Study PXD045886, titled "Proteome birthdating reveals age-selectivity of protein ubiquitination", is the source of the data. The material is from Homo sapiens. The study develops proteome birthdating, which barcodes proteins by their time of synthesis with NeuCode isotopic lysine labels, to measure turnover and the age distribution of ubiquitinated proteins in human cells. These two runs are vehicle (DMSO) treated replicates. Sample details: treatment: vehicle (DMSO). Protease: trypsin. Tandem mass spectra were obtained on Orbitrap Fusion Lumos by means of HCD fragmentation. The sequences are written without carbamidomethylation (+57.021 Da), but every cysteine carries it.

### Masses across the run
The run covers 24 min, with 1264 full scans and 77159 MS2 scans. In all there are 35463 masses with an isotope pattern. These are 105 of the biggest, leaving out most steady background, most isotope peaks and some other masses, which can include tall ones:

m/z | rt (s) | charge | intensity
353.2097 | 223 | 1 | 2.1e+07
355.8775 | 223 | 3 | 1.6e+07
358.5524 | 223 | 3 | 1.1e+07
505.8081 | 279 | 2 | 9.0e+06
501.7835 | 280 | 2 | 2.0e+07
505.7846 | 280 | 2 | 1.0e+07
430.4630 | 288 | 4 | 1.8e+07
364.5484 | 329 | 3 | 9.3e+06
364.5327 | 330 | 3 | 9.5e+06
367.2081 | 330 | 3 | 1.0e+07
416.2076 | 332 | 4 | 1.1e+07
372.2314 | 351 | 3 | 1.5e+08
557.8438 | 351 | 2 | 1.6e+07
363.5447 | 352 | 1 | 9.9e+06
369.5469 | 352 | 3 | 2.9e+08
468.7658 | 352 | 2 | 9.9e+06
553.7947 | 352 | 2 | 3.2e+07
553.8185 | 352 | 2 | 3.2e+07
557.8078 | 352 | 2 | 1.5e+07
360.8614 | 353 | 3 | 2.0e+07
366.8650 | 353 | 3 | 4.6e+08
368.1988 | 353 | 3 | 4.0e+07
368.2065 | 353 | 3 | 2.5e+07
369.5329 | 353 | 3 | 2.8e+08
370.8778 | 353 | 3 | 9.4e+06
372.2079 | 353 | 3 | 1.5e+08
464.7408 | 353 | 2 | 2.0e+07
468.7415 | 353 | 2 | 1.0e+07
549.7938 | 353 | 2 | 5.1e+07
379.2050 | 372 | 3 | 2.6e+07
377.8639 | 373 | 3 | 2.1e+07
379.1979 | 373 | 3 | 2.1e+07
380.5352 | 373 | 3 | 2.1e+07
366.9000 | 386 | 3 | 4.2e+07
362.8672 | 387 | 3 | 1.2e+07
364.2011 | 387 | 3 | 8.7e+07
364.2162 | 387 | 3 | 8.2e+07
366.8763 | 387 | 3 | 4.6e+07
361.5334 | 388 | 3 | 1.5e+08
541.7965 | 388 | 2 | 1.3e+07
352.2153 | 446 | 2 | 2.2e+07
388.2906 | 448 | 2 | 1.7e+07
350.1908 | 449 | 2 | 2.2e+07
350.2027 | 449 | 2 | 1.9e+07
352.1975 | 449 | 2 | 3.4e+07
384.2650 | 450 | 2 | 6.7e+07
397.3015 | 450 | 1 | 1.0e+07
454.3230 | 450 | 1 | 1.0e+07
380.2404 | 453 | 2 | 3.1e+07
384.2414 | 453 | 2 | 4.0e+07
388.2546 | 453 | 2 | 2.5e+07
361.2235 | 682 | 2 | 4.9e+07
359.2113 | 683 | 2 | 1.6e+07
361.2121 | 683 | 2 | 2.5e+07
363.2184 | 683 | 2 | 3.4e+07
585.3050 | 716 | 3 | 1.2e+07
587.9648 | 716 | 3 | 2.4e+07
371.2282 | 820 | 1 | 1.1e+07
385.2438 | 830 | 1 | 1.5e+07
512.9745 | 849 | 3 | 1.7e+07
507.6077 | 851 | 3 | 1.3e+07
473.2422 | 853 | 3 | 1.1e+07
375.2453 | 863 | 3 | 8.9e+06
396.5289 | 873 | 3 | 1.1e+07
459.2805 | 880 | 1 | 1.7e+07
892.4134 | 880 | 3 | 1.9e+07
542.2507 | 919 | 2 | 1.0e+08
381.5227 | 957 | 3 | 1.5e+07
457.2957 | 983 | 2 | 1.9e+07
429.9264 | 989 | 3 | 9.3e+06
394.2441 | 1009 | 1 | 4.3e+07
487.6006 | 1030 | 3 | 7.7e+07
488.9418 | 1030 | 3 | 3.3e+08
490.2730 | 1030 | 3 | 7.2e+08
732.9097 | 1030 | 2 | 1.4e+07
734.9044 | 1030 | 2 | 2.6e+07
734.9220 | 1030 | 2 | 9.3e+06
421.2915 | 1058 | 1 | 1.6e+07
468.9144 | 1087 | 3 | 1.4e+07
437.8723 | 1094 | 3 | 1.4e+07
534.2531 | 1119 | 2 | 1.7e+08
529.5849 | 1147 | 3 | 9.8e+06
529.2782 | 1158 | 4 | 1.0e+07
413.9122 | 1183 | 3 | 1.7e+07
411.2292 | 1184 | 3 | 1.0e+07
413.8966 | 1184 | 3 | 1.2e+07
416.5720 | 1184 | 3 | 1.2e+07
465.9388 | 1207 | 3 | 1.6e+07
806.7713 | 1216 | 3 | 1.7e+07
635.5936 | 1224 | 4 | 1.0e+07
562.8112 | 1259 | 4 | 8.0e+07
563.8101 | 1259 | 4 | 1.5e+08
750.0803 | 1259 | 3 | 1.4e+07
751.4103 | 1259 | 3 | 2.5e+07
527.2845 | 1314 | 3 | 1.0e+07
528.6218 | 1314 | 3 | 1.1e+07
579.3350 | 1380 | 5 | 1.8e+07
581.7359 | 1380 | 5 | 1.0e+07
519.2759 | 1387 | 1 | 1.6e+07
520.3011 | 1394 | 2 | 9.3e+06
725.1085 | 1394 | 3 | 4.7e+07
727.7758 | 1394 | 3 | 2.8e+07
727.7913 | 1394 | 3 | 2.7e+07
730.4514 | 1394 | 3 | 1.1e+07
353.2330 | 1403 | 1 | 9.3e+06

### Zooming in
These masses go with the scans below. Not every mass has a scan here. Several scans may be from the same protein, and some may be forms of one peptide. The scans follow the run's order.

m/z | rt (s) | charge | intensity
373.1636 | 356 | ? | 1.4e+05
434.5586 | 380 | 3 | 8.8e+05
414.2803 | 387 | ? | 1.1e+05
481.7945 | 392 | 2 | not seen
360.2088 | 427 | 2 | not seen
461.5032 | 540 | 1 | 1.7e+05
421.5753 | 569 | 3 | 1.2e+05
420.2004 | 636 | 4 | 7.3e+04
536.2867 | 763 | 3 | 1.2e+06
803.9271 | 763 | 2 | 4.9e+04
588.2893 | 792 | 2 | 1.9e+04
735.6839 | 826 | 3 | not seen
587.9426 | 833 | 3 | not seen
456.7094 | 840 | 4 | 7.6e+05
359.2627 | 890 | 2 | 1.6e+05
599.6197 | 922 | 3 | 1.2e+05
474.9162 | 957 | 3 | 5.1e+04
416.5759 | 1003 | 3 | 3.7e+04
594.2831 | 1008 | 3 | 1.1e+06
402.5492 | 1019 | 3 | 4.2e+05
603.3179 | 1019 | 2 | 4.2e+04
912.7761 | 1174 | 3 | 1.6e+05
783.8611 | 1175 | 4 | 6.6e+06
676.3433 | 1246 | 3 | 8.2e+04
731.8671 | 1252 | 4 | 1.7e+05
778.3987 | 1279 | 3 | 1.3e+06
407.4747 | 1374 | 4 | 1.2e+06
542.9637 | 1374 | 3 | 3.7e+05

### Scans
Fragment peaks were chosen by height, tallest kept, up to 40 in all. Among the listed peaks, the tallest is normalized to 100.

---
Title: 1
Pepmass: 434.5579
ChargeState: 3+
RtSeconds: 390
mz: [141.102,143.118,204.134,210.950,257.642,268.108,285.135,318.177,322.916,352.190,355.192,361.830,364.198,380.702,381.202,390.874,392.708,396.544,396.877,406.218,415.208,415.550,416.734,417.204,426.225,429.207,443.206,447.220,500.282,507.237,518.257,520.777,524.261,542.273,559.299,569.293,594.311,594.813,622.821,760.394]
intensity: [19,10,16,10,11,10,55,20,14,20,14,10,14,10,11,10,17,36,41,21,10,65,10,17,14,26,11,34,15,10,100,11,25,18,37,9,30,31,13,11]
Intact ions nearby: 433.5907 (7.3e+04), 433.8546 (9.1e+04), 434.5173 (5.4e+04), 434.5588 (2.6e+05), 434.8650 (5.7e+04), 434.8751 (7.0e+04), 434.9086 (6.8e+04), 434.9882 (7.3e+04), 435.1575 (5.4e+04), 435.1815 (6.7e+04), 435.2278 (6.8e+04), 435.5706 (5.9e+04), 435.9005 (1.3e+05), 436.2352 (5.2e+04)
Peak labels: y2 = 204.134; y3 = 318.177; y4 = 447.220; y5 = 518.257; y6 = 760.394; y6++ = 380.702; b2 = 285.135; b4 = 443.206; b5 = 542.273; b6++ = 392.708; y4-H2O = 429.207; b5-H2O = 524.261; a4 = 415.208; GTVK[GG] internal = 500.282
Possible identities:
1. FHGTVK[GG]AENGK | 0.99

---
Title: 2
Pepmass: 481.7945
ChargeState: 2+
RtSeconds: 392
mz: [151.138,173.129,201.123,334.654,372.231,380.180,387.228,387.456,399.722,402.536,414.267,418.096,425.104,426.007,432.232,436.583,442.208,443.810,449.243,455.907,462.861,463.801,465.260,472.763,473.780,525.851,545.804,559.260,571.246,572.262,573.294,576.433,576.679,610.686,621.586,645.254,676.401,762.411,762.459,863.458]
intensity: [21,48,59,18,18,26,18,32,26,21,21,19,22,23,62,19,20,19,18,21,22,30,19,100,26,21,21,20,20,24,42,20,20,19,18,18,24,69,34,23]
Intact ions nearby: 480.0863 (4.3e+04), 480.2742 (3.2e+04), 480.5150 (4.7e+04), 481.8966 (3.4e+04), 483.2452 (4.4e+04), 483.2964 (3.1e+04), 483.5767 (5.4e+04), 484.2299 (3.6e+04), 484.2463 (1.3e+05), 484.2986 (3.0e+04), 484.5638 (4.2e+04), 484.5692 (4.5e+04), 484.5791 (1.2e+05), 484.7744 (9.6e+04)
Peak labels: no ion series assigned
Possible identities: unassigned

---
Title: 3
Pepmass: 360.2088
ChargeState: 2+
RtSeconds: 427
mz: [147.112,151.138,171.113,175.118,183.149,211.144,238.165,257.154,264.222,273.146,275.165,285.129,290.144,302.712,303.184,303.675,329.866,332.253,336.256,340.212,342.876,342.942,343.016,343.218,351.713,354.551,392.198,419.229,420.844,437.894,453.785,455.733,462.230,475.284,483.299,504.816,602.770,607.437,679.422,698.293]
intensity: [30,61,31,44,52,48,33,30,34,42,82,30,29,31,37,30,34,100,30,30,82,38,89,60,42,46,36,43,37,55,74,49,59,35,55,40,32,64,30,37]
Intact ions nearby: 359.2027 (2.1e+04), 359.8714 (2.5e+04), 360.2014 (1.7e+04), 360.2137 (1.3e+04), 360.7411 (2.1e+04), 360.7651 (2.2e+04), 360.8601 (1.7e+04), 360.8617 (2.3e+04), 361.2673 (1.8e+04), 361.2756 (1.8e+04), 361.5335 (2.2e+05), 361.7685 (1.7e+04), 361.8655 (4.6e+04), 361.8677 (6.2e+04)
Peak labels: no ion series assigned
Possible identities: unassigned

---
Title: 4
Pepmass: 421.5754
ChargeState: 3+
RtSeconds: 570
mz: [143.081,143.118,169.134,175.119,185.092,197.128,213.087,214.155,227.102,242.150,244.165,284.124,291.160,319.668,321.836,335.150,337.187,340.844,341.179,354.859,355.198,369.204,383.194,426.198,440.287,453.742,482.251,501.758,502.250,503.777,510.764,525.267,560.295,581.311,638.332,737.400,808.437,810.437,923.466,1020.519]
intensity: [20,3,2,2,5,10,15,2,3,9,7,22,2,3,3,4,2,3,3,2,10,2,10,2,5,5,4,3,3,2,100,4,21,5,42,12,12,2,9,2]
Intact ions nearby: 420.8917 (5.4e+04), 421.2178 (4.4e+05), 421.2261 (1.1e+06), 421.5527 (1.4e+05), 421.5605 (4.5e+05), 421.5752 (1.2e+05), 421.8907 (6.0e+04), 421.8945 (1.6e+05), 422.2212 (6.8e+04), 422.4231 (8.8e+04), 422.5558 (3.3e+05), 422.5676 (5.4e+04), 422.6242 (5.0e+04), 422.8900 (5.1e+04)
Peak labels: y2 = 244.165; y4 = 440.287; b2 = 227.102; b9-NH3++ = 501.758
Possible identities:
1. PEPVK[GG]SAPVPK | 0.55
2. PEPVKSAPVPK[GG] | 0.35
Positional isomers that this scan does not fully resolve.

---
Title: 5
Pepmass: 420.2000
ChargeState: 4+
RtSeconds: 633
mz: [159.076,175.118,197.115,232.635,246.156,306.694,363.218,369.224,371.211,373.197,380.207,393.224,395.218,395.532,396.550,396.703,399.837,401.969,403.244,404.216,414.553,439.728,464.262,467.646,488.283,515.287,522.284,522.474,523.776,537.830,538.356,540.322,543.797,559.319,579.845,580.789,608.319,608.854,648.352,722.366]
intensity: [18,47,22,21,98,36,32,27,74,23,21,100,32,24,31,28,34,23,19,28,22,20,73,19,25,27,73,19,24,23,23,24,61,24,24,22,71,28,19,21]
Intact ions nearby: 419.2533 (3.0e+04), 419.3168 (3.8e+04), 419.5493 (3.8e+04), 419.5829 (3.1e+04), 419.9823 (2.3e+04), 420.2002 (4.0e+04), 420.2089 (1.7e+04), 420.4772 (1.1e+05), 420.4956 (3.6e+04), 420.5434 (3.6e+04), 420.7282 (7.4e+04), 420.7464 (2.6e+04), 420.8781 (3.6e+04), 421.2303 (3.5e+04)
Peak labels: no ion series assigned
Possible identities: no reliable match

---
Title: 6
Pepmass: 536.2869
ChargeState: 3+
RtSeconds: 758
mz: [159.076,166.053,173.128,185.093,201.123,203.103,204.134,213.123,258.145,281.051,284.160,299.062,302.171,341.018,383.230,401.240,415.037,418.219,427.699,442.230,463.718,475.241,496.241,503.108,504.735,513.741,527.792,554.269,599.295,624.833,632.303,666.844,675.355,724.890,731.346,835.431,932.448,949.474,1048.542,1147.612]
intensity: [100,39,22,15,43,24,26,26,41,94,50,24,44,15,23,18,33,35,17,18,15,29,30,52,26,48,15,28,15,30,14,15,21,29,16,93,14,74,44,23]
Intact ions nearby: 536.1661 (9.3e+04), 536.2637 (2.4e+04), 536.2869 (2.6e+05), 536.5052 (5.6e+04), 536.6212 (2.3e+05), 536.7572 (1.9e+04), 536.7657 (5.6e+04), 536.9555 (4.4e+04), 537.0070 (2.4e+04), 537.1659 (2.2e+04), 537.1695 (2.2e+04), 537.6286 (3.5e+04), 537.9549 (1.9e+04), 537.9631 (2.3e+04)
Peak labels: y2 = 204.134; y4 = 496.241; y6 = 835.431; y6++ = 418.219; y7 = 949.474; y7++ = 475.241; y8 = 1048.542; y9 = 1147.612; y10++ = 624.833; y11++ = 675.355; y12++ = 724.890; b2 = 159.076; b3 = 258.145; y7-NH3 = 932.448; y11-NH3++ = 666.844; b5-H2O = 442.230; VT-CO internal = 173.128; TT-H2O internal = 185.093; VT internal = 201.123; TT internal = 203.103; VTT-H2O internal = 284.160; VTT internal = 302.171; VTTV internal = 401.240; PK[GG]YE internal = 632.303
Possible identities:
1. SAVTTVVNPK[GG]YEGK | 0.99

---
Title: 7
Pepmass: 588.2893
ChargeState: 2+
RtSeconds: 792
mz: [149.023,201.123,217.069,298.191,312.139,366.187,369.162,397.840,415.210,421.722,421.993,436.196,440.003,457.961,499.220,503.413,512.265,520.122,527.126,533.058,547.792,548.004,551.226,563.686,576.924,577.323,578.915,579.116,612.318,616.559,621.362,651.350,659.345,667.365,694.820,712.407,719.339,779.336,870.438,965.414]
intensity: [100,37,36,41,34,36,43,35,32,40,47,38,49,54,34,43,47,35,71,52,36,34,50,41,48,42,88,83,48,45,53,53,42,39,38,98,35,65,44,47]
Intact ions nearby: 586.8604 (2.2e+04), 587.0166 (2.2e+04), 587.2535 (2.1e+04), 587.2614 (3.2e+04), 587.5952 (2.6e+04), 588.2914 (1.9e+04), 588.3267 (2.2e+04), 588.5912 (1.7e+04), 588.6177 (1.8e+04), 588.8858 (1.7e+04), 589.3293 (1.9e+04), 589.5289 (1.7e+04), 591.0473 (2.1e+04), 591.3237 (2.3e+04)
Peak labels: y8 = 870.438; b7 = 719.339
Possible identities:
1. GFTLNDAANSR[Label:13C(6)15N(4)] | 0.35
2. M[Oxidation]AGSEQQRPR | 0.20
The fragments do not clearly separate these candidates.

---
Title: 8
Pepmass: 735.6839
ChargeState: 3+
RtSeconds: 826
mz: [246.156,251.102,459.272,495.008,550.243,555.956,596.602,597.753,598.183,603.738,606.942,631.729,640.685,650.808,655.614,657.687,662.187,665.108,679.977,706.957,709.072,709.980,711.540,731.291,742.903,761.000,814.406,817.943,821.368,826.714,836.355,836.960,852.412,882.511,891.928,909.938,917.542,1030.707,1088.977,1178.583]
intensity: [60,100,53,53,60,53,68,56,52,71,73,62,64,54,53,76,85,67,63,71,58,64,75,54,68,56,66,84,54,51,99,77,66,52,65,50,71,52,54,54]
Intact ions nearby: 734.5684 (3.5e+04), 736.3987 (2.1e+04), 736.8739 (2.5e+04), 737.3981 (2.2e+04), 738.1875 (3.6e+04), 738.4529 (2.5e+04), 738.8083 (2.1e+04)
Peak labels: y13++ = 909.938
Possible identities:
1. EEQQR[Label:13C(6)15N(4)]QQQQM[Oxidation]EQER[Label:13C(6)15N(4)]QR[Label:13C(6)15N(4)] | 0.55

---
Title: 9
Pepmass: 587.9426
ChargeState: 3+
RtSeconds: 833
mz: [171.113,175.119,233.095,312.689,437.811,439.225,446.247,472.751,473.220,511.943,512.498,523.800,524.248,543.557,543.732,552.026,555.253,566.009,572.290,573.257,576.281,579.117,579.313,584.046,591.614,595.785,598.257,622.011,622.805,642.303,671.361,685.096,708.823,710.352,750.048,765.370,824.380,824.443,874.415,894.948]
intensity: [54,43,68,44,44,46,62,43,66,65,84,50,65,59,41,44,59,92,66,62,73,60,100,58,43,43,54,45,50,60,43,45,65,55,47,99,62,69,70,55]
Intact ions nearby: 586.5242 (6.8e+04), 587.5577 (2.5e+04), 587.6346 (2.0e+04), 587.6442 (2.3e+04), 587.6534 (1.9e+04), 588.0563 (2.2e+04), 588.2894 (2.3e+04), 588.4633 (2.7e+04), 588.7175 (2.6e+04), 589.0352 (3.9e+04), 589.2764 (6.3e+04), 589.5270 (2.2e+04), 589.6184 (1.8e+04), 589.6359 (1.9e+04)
Peak labels: y1 = 175.119; y4 = 524.248; y10++ = 708.823; y11++ = 765.370; b2 = 233.095
Possible identities:
1. MTITEQK[GG]YEGEYR | 0.90

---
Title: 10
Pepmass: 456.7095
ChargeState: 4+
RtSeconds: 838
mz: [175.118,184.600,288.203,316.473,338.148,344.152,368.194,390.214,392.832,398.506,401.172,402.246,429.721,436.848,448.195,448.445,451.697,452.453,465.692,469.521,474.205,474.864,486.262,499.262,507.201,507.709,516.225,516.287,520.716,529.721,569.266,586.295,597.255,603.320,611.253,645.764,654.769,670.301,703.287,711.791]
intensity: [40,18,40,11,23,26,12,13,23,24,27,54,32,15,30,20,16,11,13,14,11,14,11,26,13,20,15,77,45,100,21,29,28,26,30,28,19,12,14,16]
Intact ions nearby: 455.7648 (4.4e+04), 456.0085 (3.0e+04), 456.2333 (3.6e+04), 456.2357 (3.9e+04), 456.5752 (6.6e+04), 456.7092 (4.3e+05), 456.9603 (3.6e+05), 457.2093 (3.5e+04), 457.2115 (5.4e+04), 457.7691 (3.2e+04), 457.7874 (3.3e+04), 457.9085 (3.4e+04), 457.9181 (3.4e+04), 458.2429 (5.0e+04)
Peak labels: y1 = 175.118; y2 = 288.203; y3 = 402.246; y4 = 516.287; y5 = 603.320; b7++ = 465.692; b8++ = 529.721; b9++ = 611.253; b10++ = 654.769; b10+++ = 436.848; b11++ = 711.791; b11+++ = 474.864; y4-NH3 = 499.262; y5-NH3 = 586.295; b8-H2O++ = 520.716; b10-H2O++ = 645.764; parent-NH3++++ = 452.453
Possible identities:
1. ACHHWHTQYSNNIR | 0.99

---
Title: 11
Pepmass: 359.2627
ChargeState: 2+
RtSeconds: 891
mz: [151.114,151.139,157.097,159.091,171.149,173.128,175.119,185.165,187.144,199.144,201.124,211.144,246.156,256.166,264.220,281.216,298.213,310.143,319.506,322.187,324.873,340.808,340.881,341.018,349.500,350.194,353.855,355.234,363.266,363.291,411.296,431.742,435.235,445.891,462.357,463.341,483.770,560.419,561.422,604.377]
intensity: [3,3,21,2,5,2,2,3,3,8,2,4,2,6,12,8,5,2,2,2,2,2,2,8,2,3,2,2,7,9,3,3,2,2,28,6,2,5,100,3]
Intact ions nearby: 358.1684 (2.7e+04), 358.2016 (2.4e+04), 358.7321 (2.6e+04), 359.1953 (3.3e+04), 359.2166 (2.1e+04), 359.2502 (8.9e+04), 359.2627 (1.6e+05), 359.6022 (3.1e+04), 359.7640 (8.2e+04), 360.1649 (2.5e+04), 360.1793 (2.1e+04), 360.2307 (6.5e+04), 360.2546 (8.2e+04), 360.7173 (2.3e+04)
Peak labels: y1 = 151.139; y2 = 264.220; y3 = 363.291; y4 = 462.357; y5 = 561.422; y5++ = 281.216; b2 = 157.097; b3 = 256.166; b4 = 355.234; VV-CO internal = 171.149; VV internal = 199.144; VVV internal = 298.213; VVVI internal = 411.296
Possible identities:
1. GVVVVIK[Label:2H(4)] | 0.98

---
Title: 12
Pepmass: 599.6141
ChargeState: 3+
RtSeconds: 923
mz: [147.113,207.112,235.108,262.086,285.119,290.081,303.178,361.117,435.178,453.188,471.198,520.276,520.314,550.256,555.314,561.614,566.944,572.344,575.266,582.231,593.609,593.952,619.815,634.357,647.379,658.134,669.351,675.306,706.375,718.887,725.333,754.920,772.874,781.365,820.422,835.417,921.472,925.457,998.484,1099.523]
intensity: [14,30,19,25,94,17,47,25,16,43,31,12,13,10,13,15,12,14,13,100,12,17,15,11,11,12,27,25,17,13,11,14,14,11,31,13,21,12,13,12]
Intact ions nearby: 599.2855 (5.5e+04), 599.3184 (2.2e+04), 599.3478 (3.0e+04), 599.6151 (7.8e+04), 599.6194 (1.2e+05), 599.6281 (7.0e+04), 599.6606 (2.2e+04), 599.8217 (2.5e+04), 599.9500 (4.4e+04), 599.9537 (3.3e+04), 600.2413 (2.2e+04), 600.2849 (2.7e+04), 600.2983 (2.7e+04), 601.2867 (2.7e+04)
Peak labels: y1 = 147.113; y4 = 520.314; y5 = 634.357; y7 = 820.422; y8 = 921.472; b2 = 262.086; b4 = 575.266; parent-H2O+++ = 593.609
Possible identities:
1. M[Oxidation]NAK[GG]WDTGENPIYK | 0.99

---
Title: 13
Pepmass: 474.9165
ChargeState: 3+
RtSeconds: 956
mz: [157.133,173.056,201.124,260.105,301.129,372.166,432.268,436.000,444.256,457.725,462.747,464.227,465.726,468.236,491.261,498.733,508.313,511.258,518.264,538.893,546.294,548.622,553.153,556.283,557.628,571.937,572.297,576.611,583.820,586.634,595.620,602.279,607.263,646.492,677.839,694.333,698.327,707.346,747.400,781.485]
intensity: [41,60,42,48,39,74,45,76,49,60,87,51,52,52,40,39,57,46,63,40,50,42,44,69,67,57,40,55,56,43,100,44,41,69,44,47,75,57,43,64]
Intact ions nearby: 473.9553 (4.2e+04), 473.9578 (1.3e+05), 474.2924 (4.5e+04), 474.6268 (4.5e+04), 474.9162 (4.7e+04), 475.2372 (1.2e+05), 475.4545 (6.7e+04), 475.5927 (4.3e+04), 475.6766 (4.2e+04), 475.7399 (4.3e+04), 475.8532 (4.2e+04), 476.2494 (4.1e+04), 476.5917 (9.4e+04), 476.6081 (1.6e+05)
Peak labels: y5 = 698.327; y7++ = 462.747; y8-NH3++ = 518.264
Possible identities:
1. EQLQLLEEQHR | 0.30

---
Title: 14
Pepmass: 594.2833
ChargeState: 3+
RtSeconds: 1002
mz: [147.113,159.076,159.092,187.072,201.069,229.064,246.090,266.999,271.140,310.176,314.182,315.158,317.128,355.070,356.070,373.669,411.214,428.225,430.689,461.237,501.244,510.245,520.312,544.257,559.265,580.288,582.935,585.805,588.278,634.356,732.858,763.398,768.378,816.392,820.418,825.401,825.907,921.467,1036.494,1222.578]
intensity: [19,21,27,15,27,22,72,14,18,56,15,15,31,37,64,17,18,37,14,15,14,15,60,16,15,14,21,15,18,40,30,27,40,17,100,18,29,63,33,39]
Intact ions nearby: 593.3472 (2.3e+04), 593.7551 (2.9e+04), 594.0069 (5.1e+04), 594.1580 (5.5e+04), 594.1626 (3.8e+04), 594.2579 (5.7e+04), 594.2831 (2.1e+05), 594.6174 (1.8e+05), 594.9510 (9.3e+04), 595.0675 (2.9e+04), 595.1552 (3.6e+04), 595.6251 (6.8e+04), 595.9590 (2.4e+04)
Compared with scan 12, the neutral mass is about 15.99 Da lighter. The peaks in common include that scan's y1, y4, y5, y7 and y8. Shifted by that mass: that scan's b2 to 246.090, b4 to 559.265.
Peak labels: y1 = 147.113; y2 = 310.176; y4 = 520.312; y5 = 634.356; y6 = 763.398; y7 = 820.418; y8 = 921.467; y8++ = 461.237; y9 = 1036.494; y10 = 1222.578; y11++ = 732.858; y12++ = 768.378; y13++ = 825.401; b2 = 246.090; b3 = 317.128; b4 = 559.265; b6++ = 430.689; y13-H2O++ = 816.392; b2-NH3 = 229.064; parent-H2O+++ = 588.278; TG internal = 159.076; GE internal = 187.072; AK[GG] internal = 314.182; NAK[GG] internal = 428.225; imm W = 159.092; y13++ 13C = 825.907
Possible identities:
1. MNAK[GG]WDTGENPIYK | 0.99

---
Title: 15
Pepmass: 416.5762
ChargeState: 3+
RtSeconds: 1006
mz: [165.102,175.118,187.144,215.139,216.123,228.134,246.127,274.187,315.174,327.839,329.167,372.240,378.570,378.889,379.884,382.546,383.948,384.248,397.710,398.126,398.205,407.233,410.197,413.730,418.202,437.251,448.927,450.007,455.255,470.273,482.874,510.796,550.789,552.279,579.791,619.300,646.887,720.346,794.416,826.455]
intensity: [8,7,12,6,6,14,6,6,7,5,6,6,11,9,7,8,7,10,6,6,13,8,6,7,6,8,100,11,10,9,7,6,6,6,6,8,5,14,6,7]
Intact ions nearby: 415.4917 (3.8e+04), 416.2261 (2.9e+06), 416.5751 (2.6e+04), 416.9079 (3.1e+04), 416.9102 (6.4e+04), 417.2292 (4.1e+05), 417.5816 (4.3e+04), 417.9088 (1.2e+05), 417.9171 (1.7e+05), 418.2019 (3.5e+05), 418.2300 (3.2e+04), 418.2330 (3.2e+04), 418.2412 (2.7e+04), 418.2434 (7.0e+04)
Peak labels: y1 = 175.118; y2 = 274.187; y3 = 437.251; y4 = 552.279; y5 = 794.416; y5++ = 397.710; y7++ = 510.796; b2 = 228.134
Possible identities:
1. VQILK[GG]DYVR | 0.90

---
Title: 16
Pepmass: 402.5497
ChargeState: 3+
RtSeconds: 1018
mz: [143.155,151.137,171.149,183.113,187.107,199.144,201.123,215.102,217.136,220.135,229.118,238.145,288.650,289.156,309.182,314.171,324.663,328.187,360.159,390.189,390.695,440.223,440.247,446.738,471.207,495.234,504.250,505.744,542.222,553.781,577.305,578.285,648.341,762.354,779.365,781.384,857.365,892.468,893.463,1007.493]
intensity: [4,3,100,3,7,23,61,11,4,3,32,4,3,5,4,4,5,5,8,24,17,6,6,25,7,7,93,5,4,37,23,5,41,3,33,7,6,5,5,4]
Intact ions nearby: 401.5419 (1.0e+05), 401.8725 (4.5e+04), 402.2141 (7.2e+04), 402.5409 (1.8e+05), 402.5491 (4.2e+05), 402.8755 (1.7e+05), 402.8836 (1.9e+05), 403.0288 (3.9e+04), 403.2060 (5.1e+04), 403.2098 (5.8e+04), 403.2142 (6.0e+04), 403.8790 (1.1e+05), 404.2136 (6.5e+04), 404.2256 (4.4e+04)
Peak labels: y1 = 151.137; y4 = 440.247; y5 = 577.305; y5++ = 289.156; y6 = 648.341; y8 = 892.468; y8++ = 446.738; y9 = 1007.493; y9++ = 504.250; y10++ = 553.781; b2 = 199.144; b3 = 314.171; y7-NH3 = 762.354; a2 = 171.149; VD-CO internal = 187.107; DL-CO internal = 201.123; VD internal = 215.102; DL internal = 229.118; VDL internal = 328.187; DLM internal = 360.159
Possible identities:
1. VVDLMAHMASK[Label:2H(4)] | 0.99

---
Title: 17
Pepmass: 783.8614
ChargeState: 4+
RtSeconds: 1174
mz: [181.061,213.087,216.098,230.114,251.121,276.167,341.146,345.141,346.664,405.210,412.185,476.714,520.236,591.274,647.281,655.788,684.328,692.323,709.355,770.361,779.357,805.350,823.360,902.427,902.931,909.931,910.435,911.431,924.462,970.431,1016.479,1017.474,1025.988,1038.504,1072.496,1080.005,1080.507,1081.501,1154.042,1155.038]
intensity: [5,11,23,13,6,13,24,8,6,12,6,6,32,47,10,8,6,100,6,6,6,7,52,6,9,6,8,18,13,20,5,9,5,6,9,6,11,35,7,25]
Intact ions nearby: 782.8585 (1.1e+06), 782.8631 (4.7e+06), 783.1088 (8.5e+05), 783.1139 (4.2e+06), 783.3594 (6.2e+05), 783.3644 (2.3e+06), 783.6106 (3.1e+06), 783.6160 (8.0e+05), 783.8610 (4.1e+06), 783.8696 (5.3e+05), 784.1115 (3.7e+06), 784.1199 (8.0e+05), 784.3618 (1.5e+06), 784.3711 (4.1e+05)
Peak labels: no ion series assigned
Possible identities: not identified

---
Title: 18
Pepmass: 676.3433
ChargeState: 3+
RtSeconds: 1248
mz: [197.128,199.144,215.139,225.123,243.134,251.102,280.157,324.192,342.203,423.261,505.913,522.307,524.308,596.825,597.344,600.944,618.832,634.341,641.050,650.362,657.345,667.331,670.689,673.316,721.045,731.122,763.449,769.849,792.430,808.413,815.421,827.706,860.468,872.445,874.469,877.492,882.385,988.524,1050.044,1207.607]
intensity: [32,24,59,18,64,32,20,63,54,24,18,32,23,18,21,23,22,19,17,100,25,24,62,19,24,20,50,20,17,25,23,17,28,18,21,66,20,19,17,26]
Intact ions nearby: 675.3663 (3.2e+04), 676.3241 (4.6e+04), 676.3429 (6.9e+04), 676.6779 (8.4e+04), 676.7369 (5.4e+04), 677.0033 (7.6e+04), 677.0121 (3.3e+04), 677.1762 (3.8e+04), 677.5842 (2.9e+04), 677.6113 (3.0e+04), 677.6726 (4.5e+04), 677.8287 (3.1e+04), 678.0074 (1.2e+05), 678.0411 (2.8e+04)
Peak labels: y4 = 522.307; y5 = 650.362; y6 = 763.449; y7 = 877.492; y10 = 1207.607; b2 = 243.134; b3 = 342.203; b6 = 657.345; y7-NH3 = 860.468; y8-NH3 = 988.524; b2-H2O = 225.123; b3-H2O = 324.192; b4-H2O = 423.261; b5-H2O = 524.308; a2 = 215.139; VV internal = 199.144; YS internal = 251.102
Possible identities:
1. EIVVTDYSDQNLQELEK[Label:2H(4)] | 0.99

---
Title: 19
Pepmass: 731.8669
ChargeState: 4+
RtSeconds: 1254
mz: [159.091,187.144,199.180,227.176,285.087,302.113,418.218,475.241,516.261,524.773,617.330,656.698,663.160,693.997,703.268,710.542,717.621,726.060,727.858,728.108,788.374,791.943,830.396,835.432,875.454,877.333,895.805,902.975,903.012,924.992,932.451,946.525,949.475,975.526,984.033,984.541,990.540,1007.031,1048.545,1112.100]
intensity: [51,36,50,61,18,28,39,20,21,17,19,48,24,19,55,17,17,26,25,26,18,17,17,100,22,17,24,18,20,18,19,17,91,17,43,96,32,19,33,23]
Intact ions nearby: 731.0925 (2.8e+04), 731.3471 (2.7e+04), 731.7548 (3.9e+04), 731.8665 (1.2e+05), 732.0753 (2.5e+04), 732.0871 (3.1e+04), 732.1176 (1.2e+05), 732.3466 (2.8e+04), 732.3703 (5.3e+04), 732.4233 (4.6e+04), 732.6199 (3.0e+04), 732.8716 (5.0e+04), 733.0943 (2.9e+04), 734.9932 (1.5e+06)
Peak labels: y6 = 835.432; y6++ = 418.218; y7 = 949.475; y7++ = 475.241; y8 = 1048.545; y8++ = 524.773; y15++ = 924.992; b2 = 302.113; b6 = 703.268; b13++ = 788.374; y7-NH3 = 932.451; y8-NH3++ = 516.261; b14-NH3++ = 830.396; imm W = 159.091
Possible identities:
1. WDTGENPIYK[GG]SAVTTVVNPK[GG]YEGK | 0.25
2. WDTGENPIYK[GG]SAVTTVVNPKYEGK[GG] | 0.10
Positional isomers that this scan does not fully resolve.

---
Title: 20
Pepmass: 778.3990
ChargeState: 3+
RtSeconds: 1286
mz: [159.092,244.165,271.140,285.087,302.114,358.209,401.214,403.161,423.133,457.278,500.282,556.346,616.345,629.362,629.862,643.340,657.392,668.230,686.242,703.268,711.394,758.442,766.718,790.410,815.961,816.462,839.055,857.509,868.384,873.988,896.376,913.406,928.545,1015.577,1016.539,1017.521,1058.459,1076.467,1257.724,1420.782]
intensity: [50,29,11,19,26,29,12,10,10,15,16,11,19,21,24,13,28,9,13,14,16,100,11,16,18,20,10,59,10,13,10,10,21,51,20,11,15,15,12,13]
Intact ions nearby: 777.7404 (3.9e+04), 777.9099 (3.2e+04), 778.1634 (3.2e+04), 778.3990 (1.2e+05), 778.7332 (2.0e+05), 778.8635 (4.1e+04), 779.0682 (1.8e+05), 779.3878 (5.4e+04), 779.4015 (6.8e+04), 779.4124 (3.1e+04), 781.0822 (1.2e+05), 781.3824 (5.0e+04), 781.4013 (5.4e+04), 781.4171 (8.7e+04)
Peak labels: y2 = 244.165; y3 = 358.209; y4 = 457.278; y5 = 556.346; y6 = 657.392; y7 = 758.442; y8 = 857.509; y9 = 928.545; y10 = 1015.577; y11 = 1257.724; y11++ = 629.362; y12 = 1420.782; y14++ = 815.961; y18++ = 1016.539; b2 = 302.114; b3 = 403.161; b6 = 703.268; b8 = 913.406; b9 = 1076.467; b6-NH3 = 686.242; b8-NH3 = 896.376; b9-H2O = 1058.459; K[GG]SA internal = 401.214; K[GG]SAV internal = 500.282; PIYK[GG] internal = 616.345; imm W = 159.092; y11++ 13C = 629.862; y14++ 13C = 816.462
Possible identities:
1. WDTGENPIYK[GG]SAVTTVVNPK | 0.99

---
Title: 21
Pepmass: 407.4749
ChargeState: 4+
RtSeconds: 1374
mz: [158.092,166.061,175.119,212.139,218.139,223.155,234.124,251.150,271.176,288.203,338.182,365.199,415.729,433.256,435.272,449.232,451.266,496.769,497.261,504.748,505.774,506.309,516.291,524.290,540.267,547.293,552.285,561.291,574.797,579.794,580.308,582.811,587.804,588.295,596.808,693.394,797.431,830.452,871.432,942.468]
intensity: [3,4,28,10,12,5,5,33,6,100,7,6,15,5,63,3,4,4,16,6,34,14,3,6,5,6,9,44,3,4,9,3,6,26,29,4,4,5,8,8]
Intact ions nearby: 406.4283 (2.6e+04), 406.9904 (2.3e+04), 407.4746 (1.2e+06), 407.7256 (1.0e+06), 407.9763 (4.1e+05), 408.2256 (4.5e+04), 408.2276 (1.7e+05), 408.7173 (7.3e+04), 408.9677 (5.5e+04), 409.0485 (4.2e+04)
Peak labels: y1 = 175.119; y2 = 288.203; y3 = 435.272; y3++ = 218.139; y4 = 506.309; y6 = 797.431; y8++ = 524.290; b2 = 251.150; b3 = 338.182; b4 = 451.266; b5 = 580.308; b6 = 693.394; b7 = 830.452; b7++ = 415.729; b8++ = 497.261; b9++ = 561.291; b10++ = 596.808; y1-NH3 = 158.092; y2-NH3 = 271.176; b4-H2O = 433.256; b9-H2O++ = 552.285; b10-H2O++ = 587.804; b10-NH3++ = 588.295; a2 = 223.155
Possible identities:
1. LHSLELHYQAFLR | 0.99

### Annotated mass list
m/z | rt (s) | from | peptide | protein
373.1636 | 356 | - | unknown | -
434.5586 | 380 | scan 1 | FHGTVK[GG]AENGK | GAPDH
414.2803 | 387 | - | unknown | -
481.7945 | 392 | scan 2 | unknown | -
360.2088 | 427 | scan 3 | unknown | -
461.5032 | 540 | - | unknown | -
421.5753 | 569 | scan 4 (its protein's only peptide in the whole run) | PEPVK[GG]SAPVPK (site uncertain) | H2BC14 (rests on one peptide)
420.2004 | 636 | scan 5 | unknown | -
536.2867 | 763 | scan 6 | SAVTTVVNPK[GG]YEGK | ITGB1
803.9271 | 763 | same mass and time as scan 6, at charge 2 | SAVTTVVNPK[GG]YEGK | ITGB1
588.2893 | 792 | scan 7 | GFTLNDAANSR[Label:13C(6)15N(4)] (only a guess) | LRPPRC, if the peptide is right
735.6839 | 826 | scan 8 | EEQQR[Label:13C(6)15N(4)]QQQQM[Oxidation]EQER[Label:13C(6)15N(4)]QR[Label:13C(6)15N(4)] (uncertain) | PLEC, if the peptide is right
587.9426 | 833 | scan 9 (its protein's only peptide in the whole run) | MTITEQK[GG]YEGEYR | ABCD3 (rests on one peptide)
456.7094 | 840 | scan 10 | ACHHWHTQYSNNIR | UBA1
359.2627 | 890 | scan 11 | GVVVVIK[Label:2H(4)] | RPL28
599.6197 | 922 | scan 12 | M[Oxidation]NAK[GG]WDTGENPIYK | ITGB1
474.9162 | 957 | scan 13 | EQLQLLEEQHR (only a guess) | PLEC, if the peptide is right
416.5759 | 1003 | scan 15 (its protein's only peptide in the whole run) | VQILK[GG]DYVR | ACLY (rests on one peptide)
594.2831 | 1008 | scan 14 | MNAK[GG]WDTGENPIYK | ITGB1
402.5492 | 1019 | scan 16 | VVDLMAHMASK[Label:2H(4)] | GAPDH
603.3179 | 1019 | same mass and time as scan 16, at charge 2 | VVDLMAHMASK[Label:2H(4)] | GAPDH
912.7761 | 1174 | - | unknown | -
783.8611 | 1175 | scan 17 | unknown | -
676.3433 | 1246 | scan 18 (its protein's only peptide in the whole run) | EIVVTDYSDQNLQELEK[Label:2H(4)] | NNMT (rests on one peptide)
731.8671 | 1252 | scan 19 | WDTGENPIYK[GG]SAVTTVVNPK[GG]YEGK (only a guess) | ITGB1, if the peptide is right
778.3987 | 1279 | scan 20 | WDTGENPIYK[GG]SAVTTVVNPK | ITGB1
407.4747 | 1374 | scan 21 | LHSLELHYQAFLR | PLEC
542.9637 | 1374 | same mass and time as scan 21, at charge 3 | LHSLELHYQAFLR | PLEC

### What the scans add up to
- Scans 1 and 16: 2 peptides of Glyceraldehyde-3-phosphate dehydrogenase (GAPDH, P04406). These scans cover residues 56-66 and 324-334 of its 335 residues.
- Scans 6, 12, 14 and 20: 3 peptides of Integrin beta-1 (ITGB1, P05556). These scans cover residues 771-798 of its 798 residues. Scan 19 may belong here too.